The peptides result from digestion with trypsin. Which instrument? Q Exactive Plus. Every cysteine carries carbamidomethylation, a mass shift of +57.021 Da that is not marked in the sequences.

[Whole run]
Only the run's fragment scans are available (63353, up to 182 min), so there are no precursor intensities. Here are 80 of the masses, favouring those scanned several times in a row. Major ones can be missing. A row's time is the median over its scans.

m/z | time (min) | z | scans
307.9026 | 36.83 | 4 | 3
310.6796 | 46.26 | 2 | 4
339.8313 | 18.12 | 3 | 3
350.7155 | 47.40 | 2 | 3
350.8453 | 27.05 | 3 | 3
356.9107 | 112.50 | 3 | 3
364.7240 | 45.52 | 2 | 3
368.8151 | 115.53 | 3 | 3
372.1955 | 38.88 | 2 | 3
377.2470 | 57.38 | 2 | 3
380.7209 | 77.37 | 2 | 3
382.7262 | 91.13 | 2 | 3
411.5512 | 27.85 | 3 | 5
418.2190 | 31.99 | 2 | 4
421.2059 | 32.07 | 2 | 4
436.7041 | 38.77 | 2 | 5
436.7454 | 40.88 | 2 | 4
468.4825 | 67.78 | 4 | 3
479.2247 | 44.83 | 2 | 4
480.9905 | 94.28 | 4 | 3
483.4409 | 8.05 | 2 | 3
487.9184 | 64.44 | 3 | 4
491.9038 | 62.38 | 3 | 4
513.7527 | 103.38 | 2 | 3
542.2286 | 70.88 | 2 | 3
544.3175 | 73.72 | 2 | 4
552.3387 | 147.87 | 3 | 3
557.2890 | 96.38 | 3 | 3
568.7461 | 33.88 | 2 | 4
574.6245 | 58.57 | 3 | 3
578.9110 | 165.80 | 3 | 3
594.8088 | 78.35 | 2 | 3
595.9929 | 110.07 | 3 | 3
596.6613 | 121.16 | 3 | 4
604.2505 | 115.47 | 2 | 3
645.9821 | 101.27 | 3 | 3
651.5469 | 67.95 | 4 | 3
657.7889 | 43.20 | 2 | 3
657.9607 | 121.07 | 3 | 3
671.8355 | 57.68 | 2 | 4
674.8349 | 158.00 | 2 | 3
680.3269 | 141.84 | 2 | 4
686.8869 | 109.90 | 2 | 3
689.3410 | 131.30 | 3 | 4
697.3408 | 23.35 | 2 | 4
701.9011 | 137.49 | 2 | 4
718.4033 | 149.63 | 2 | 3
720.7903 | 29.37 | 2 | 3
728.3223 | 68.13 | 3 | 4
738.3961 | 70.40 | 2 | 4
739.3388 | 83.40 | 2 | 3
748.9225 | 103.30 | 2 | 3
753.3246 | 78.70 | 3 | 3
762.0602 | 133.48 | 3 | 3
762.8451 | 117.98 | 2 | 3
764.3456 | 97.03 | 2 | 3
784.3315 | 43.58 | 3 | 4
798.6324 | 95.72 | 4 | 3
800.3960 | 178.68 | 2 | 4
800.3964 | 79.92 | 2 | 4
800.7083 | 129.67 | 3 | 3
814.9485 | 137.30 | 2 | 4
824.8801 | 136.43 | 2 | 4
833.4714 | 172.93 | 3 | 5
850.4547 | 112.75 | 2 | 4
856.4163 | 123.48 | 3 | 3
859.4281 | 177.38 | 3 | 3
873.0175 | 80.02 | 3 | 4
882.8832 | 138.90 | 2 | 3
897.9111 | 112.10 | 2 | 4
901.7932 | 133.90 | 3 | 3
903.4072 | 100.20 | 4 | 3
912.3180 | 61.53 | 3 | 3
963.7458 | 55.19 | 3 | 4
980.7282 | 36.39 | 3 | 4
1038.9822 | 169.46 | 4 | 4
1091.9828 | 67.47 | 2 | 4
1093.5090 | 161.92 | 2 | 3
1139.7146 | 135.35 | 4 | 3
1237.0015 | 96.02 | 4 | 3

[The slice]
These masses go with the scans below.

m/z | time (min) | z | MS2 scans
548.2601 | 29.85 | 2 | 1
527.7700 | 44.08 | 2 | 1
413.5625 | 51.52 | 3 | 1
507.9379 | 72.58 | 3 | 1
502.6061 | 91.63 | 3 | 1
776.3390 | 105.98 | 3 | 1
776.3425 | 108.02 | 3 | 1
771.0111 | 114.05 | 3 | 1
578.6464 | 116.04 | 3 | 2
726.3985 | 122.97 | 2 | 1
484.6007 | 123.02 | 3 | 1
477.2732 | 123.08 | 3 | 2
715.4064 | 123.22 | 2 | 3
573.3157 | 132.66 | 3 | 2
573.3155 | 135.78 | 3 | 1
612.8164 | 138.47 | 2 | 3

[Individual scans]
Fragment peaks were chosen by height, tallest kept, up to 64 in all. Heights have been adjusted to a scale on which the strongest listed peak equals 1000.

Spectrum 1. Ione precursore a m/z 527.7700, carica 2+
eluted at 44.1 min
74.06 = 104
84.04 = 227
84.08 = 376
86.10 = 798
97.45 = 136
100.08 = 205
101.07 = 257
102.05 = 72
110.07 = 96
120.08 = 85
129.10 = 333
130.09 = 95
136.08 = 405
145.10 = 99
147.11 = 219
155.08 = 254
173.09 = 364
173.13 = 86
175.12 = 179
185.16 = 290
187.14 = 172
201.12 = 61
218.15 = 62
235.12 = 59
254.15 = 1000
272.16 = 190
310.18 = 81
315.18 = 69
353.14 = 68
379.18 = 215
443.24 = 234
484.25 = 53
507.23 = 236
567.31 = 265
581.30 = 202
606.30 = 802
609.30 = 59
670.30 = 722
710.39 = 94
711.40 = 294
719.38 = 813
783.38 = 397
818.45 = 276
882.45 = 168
Fragment ions: 175.12 is y1 | 379.18 is y3 | 507.23 is y4 | 670.30 is y5 | 783.38 is y6 | 882.45 is y7 | 173.09 is b2 | 272.16 is b3 | 315.18 is y3-CH4SO | 443.24 is y4-CH4SO | 606.30 is y5-CH4SO | 719.38 is y6-CH4SO | 818.45 is y7-CH4SO | 155.08 is b2-H2O | 254.15 is b3-H2O | 145.10 is a2 | 173.13 is internal TV-CO | 201.12 is internal TV | 74.06 is imm. T | 84.04 is imm. Q-NH3 | 86.10 is imm. L/I | 101.07 is imm. Q | 136.08 is imm. Y
Ranking:
1. ATVLYQGM[Oxidation]R	secure

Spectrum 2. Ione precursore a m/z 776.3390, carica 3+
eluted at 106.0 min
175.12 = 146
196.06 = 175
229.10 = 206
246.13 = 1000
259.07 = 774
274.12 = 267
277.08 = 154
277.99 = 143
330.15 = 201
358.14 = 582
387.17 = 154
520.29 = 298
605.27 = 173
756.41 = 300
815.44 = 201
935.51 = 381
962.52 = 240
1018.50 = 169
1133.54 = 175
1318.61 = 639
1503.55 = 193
Fragment ions: 175.12 is y1 | 520.29 is y4 | 756.41 is y6 | 1018.50 is y8 | 1133.54 is y9 | 1318.61 is y11 | 277.08 is b2 | 259.07 is b2-H2O | 358.14 is b3-H2O
Ranking:
1. EM[Oxidation]VASSQEMGQDFDHVTMLR	probable

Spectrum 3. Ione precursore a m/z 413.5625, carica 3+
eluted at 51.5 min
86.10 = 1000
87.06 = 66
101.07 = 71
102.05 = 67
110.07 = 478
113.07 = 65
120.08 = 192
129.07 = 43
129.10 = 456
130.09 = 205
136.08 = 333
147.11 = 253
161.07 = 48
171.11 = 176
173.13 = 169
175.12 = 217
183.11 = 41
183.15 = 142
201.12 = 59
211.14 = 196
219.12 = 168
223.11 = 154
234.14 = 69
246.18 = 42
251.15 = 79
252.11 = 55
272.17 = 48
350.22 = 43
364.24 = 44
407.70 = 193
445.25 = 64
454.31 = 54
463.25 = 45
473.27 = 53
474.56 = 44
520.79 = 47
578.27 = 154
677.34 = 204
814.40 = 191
Fragment ions: 147.11 is y1 | 234.14 is y2 | 463.25 is y4 | 578.27 is y5 | 677.34 is y6 | 814.40 is y7 | 407.70 is y7²⁺ | 520.79 is y9²⁺ | 129.10 is y1-H2O | 130.09 is y1-NH3 | 171.11 is a2 | 183.15 is internal PL-CO | 211.14 is internal PL | 251.15 is internal LH | 350.22 is internal LHV | 364.24 is internal LLH | 86.10 is imm. L/I | 101.07 is imm. Q | 110.07 is imm. H
Ranking:
1. TPLLHVDQTSK	secure

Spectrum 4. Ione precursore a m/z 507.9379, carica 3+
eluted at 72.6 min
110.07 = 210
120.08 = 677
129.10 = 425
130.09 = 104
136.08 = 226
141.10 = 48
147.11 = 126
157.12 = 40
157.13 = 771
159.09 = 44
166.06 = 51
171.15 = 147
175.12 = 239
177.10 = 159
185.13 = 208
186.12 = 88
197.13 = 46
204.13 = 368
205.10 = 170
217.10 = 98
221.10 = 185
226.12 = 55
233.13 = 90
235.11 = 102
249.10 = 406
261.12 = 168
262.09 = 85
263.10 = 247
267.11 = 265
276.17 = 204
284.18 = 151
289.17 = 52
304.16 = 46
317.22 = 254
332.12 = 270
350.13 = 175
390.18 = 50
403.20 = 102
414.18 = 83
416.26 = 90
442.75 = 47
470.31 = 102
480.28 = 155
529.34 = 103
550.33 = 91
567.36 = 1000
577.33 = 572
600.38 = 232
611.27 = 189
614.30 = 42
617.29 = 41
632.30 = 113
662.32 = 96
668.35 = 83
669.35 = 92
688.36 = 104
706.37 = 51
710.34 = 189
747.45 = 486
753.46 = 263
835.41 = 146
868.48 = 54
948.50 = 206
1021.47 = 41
Fragment ions: 147.11 is y1 | 204.13 is y2 | 317.22 is y3 | 480.28 is y4 | 577.33 is y5 | 289.17 is y5²⁺ | 706.37 is y6 | 835.41 is y7 | 948.50 is y8 | 669.35 is y11²⁺ | 185.13 is b2 | 129.10 is y1-H2O | 130.09 is y1-NH3 | 186.12 is y2-H2O | 157.13 is a2 | 304.16 is a3 | 390.18 is internal M[Oxidation]NK | 136.08 is imm. Y
Ranking:
1. ALM[Oxidation]NKLEEPYLGK	secure

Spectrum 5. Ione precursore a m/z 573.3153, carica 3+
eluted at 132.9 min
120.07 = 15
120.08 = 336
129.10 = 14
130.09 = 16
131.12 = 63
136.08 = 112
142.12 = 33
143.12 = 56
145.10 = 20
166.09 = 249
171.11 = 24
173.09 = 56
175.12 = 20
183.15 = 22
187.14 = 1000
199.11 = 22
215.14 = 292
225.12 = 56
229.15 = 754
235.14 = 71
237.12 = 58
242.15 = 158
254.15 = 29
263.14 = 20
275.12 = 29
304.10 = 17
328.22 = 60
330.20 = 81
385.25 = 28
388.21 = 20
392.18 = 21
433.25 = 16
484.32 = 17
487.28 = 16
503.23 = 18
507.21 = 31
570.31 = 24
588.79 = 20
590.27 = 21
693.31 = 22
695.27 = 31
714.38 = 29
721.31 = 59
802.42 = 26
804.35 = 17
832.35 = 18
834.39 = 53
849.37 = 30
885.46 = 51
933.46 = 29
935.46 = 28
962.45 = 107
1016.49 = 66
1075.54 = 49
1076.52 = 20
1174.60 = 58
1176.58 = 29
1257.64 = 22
Fragment ions: 229.15 is y2 | 330.20 is y3 | 215.14 is b2 | 328.22 is b3 | 1176.58 is b10 | 588.79 is b10²⁺ | 187.14 is a2 | 171.11 is internal TP-CO | 199.11 is internal TP | 242.15 is internal LQ | 275.12 is internal HH | 388.21 is internal HHI | 503.23 is internal LDHH
Ranking:
1. TILQMSLDHHIVTPL	uncertain

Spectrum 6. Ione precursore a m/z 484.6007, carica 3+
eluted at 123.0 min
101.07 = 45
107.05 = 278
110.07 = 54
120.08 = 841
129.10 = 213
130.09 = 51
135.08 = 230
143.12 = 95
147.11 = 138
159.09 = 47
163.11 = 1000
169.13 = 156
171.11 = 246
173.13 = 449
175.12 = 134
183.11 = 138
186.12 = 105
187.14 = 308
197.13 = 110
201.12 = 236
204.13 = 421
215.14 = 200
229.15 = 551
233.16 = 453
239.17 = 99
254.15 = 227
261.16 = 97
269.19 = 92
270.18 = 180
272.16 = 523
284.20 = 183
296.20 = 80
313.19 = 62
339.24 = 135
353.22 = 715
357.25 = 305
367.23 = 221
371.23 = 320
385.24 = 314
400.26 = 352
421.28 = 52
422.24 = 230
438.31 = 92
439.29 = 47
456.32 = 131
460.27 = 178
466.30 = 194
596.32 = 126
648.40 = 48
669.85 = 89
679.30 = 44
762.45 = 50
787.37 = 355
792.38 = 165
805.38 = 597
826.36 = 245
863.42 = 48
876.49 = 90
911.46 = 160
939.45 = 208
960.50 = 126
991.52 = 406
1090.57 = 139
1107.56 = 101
Fragment ions: no assignments
Ranking: no confident match

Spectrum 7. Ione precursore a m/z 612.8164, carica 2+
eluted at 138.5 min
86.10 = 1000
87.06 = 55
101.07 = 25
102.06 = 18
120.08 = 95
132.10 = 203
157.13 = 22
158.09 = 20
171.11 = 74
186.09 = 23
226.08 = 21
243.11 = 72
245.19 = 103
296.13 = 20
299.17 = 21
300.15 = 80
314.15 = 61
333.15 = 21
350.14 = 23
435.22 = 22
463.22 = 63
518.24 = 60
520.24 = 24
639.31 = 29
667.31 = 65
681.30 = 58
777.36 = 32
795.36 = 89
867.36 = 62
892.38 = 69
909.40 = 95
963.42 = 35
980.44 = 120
Fragment ions: no assignments
Ranking: no reliable match

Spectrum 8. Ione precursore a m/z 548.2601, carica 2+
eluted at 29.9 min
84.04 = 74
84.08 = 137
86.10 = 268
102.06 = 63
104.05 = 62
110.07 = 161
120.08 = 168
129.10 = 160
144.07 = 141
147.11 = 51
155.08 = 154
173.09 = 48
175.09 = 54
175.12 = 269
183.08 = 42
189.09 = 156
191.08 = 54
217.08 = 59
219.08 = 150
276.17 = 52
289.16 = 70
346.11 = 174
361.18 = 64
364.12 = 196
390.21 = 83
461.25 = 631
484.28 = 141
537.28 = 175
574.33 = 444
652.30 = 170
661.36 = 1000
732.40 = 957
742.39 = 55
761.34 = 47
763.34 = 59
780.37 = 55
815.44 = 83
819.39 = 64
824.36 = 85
Fragment ions: 175.12 is y1 | 276.17 is y2 | 461.25 is y4 | 574.33 is y5 | 661.36 is y6 | 732.40 is y7 | 217.08 is b2 | 364.12 is b3 | 815.44 is y8-CH4SO | 346.11 is b3-H2O | 189.09 is a2 | 191.08 is internal M[Oxidation]A-CO | 219.08 is internal M[Oxidation]A | 84.04 is imm. Q-NH3 | 86.10 is imm. L/I | 104.05 is imm. M
Ranking:
1. DTM[Oxidation]ASIGQTR	secure

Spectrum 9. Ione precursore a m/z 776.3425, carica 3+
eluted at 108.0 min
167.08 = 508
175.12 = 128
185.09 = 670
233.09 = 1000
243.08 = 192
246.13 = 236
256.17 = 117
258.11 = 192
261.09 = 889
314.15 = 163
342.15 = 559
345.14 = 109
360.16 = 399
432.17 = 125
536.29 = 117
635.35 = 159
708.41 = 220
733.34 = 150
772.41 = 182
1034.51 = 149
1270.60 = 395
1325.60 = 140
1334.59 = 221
Fragment ions: 175.12 is y1 | 536.29 is y4 | 635.35 is y5 | 772.41 is y6 | 1034.51 is y8 | 733.34 is y12²⁺ | 261.09 is b2 | 360.16 is b3 | 708.41 is y6-CH4SO | 243.08 is b2-H2O | 342.15 is b3-H2O | 233.09 is a2 | 258.11 is internal QE | 345.14 is internal SQE | 432.17 is internal SSQE
Ranking:
1. EMVASSQEMGQDFDHVTM[Oxidation]LR	probable

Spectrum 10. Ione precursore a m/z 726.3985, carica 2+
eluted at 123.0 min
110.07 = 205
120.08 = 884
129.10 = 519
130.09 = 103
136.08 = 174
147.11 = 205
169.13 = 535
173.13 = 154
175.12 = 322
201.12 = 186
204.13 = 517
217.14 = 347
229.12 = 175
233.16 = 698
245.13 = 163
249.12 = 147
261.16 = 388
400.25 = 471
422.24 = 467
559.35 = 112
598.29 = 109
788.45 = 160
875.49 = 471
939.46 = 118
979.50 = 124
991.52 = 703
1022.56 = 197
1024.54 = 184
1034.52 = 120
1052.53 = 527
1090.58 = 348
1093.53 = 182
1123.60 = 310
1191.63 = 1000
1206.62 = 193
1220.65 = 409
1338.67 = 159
Fragment ions: 147.11 is y1 | 204.13 is y2 | 400.25 is y4 | 991.52 is y9 | 1090.58 is y10 | 1191.63 is y11 | 261.16 is b2 | 598.29 is b5 | 939.46 is b8 | 1052.53 is b9 | 129.10 is y1-H2O | 130.09 is y1-NH3 | 1034.52 is b9-H2O | 233.16 is a2 | 1024.54 is a9 | 173.13 is internal TV-CO | 201.12 is internal TV | 249.12 is internal FT | 120.08 is imm. F
Ranking:
1. IFTVDNNLLPVGK, carrying a sodium ion in place of a proton (+21.982 Da) at an undetermined site	probable

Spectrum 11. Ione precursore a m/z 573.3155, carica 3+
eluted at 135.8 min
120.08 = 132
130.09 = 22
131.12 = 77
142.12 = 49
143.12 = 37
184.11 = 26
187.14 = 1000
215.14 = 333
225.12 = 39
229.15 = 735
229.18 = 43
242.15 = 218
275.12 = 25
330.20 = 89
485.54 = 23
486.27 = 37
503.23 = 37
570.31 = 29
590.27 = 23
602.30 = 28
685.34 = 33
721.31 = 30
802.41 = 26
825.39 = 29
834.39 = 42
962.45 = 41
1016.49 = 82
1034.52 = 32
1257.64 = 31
Fragment ions: 229.15 is y2 | 330.20 is y3 | 215.14 is b2 | 187.14 is a2 | 242.15 is internal LQ | 275.12 is internal HH | 503.23 is internal LDHH
Ranking:
1. TILQMSLDHHIVTPL	uncertain

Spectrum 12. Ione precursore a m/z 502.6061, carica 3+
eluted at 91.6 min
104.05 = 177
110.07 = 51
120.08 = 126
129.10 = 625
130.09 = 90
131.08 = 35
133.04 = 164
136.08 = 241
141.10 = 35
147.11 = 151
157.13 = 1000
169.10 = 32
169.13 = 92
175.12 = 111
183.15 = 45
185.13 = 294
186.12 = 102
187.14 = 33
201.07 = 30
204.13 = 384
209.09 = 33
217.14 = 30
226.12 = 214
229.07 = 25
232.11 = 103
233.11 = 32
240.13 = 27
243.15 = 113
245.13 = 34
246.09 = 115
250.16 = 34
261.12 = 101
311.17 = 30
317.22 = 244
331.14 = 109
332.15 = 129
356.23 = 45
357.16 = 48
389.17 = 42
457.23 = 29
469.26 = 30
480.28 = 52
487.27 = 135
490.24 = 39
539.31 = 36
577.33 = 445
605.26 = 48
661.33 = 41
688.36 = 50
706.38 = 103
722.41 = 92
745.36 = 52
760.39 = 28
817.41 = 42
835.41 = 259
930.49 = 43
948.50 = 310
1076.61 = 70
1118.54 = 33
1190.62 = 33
Compared with scan 4, the neutral mass is about 16.00 Da lighter. The peaks in common include that scan's y1, y2, y3, y4, y5, y6, y7 and y8.
Fragment ions: 147.11 is y1 | 204.13 is y2 | 317.22 is y3 | 480.28 is y4 | 577.33 is y5 | 706.38 is y6 | 835.41 is y7 | 948.50 is y8 | 1076.61 is y9 | 1190.62 is y10 | 185.13 is b2 | 129.10 is y1-H2O | 130.09 is y1-NH3 | 186.12 is y2-H2O | 688.36 is y6-H2O | 817.41 is y7-H2O | 930.49 is y8-H2O | 157.13 is a2 | 217.14 is internal LM-CO | 243.15 is internal NK | 245.13 is internal LM | 246.09 is internal MN | 261.12 is internal PY | 356.23 is internal NKL | 487.27 is internal LMNK | 104.05 is imm. M | 136.08 is imm. Y
Ranking:
1. ALMNKLEEPYLGK	secure

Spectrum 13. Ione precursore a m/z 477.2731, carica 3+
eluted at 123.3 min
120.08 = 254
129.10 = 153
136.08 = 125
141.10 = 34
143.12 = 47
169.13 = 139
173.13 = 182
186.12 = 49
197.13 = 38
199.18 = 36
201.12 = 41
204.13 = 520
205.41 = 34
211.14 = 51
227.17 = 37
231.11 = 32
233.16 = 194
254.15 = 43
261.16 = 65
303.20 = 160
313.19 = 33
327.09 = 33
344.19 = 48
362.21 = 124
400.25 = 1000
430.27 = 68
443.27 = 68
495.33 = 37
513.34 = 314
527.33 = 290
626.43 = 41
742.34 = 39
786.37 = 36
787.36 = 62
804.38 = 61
Relative to scan 10, the neutral mass is about 21.98 Da lighter. Recurring here: that scan's b2, y2 and y4.
Fragment ions: 204.13 is y2 | 303.20 is y3 | 400.25 is y4 | 513.34 is y5 | 261.16 is b2 | 362.21 is b3 | 804.38 is b7 | 129.10 is y1-H2O | 186.12 is y2-H2O | 344.19 is b3-H2O | 443.27 is b4-H2O | 786.37 is b7-H2O | 787.36 is b7-NH3 | 233.16 is a2 | 169.13 is internal PV-CO | 173.13 is internal TV-CO | 197.13 is internal PV | 199.18 is internal LL-CO | 201.12 is internal TV | 211.14 is internal LP | 227.17 is internal LL | 254.15 is internal PVG | 120.08 is imm. F
Ranking:
1. IFTVDNNLLPVGK	secure

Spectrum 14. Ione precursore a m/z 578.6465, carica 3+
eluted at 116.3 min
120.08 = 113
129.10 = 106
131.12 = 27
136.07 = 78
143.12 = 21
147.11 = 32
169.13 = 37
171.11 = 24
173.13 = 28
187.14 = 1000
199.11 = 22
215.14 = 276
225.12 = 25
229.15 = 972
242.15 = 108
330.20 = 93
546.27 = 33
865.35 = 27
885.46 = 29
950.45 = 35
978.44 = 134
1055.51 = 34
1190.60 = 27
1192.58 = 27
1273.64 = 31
Fragment ions: 229.15 is y2 | 330.20 is y3 | 215.14 is b2 | 1055.51 is b9 | 1192.58 is b10 | 187.14 is a2 | 171.11 is internal TP-CO | 199.11 is internal TP | 242.15 is internal LQ
Ranking:
1. TILQM[Oxidation]SLDHHIVTPL	favoured
2. TILQMSLDH[Oxidation]HIVTPL	outside chance

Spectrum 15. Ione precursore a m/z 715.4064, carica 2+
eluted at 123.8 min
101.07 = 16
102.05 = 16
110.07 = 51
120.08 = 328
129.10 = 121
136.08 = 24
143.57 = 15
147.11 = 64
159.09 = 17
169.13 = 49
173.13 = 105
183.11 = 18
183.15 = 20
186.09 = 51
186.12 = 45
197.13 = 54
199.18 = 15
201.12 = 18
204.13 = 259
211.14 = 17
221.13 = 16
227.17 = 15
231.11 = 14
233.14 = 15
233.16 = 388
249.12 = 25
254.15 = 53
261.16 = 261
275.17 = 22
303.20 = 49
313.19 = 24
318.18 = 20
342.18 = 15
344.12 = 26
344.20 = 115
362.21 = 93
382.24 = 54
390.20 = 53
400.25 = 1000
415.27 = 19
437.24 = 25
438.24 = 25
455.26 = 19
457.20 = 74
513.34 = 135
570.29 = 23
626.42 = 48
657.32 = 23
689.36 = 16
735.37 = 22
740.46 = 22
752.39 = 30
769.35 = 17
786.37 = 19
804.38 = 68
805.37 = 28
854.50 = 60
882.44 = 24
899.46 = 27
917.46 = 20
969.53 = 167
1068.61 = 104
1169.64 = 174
The same neutral mass as scan 13, at another charge and at about the same time. The peaks in common include scan 13's b2, b3, y2, y3, y4 and y5.
Fragment ions: 147.11 is y1 | 204.13 is y2 | 303.20 is y3 | 400.25 is y4 | 513.34 is y5 | 626.42 is y6 | 740.46 is y7 | 854.50 is y8 | 969.53 is y9 | 1068.61 is y10 | 1169.64 is y11 | 261.16 is b2 | 362.21 is b3 | 917.46 is b8 | 129.10 is y1-H2O | 186.12 is y2-H2O | 382.24 is y4-H2O | 344.20 is b3-H2O | 786.37 is b7-H2O | 899.46 is b8-H2O | 233.16 is a2 | 169.13 is internal PV-CO | 173.13 is internal TV-CO | 183.11 is internal TV-H2O | 183.15 is internal LP-CO | 197.13 is internal PV | 199.18 is internal LL-CO | 201.12 is internal TV | 211.14 is internal LP | 221.13 is internal FT-CO | 227.17 is internal LL | 231.11 is internal FT-H2O | 249.12 is internal FT | 254.15 is internal PVG | 342.18 is internal NNL | 344.12 is internal DNN | 455.26 is internal NNLL | 457.20 is internal DNNL | 120.08 is imm. F
Ranking:
1. IFTVDNNLLPVGK	secure

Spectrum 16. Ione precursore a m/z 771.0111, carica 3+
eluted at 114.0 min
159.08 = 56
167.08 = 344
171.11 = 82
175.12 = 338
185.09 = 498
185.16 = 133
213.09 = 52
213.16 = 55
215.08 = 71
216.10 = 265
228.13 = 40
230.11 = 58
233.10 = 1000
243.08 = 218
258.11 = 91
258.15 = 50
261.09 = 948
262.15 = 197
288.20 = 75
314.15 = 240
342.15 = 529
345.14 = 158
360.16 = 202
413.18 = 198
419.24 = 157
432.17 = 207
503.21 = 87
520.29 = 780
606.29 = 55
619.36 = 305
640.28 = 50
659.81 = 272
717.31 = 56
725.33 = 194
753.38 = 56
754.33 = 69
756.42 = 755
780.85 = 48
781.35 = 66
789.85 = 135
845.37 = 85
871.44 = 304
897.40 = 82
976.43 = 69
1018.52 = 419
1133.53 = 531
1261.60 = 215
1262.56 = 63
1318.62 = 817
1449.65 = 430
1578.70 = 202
Compared with scan 2, this peptide measures about 15.98 Da lighter. Shared peaks include scan 2's y1, y4, y6, y8, y9 and y11.
Fragment ions: 175.12 is y1 | 288.20 is y2 | 419.24 is y3 | 520.29 is y4 | 619.36 is y5 | 756.42 is y6 | 871.44 is y7 | 1018.52 is y8 | 1133.53 is y9 | 1261.60 is y10 | 1318.62 is y11 | 659.81 is y11²⁺ | 1449.65 is y12 | 725.33 is y12²⁺ | 1578.70 is y13 | 789.85 is y13²⁺ | 897.40 is y15²⁺ | 976.43 is y17²⁺ | 261.09 is b2 | 360.16 is b3 | 780.85 is y13-H2O²⁺ | 781.35 is y13-NH3²⁺ | 845.37 is y14-NH3²⁺ | 243.08 is b2-H2O | 342.15 is b3-H2O | 413.18 is b4-H2O | 233.10 is a2 | 159.08 is internal AS | 171.11 is internal VA | 216.10 is internal SQ | 230.11 is internal QE-CO | 258.11 is internal QE | 258.15 is internal VAS | 345.14 is internal SQE | 432.17 is internal SSQE
Ranking:
1. EMVASSQEMGQDFDHVTMLR	secure

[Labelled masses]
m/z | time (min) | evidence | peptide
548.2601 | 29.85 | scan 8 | DTM[Oxidation]ASIGQTR
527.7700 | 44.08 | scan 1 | ATVLYQGM[Oxidation]R
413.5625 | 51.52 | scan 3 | TPLLHVDQTSK
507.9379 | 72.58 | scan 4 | ALM[Oxidation]NKLEEPYLGK
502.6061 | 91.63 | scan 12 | ALMNKLEEPYLGK
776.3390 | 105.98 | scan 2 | EM[Oxidation]VASSQEMGQDFDHVTMLR
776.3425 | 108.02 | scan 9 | EMVASSQEMGQDFDHVTM[Oxidation]LR
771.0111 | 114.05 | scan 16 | EMVASSQEMGQDFDHVTMLR
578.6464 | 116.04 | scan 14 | TILQM[Oxidation]SLDHHIVTPL (uncertain)
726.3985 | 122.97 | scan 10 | IFTVDNNLLPVGK, carrying a sodium ion in place of a proton (+21.982 Da) at an undetermined site
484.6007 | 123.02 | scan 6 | unassigned
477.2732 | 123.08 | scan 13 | IFTVDNNLLPVGK
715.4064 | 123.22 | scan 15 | IFTVDNNLLPVGK
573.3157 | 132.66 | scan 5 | TILQMSLDHHIVTPL (uncertain)
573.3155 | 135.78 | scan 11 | TILQMSLDHHIVTPL (uncertain)
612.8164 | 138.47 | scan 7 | unassigned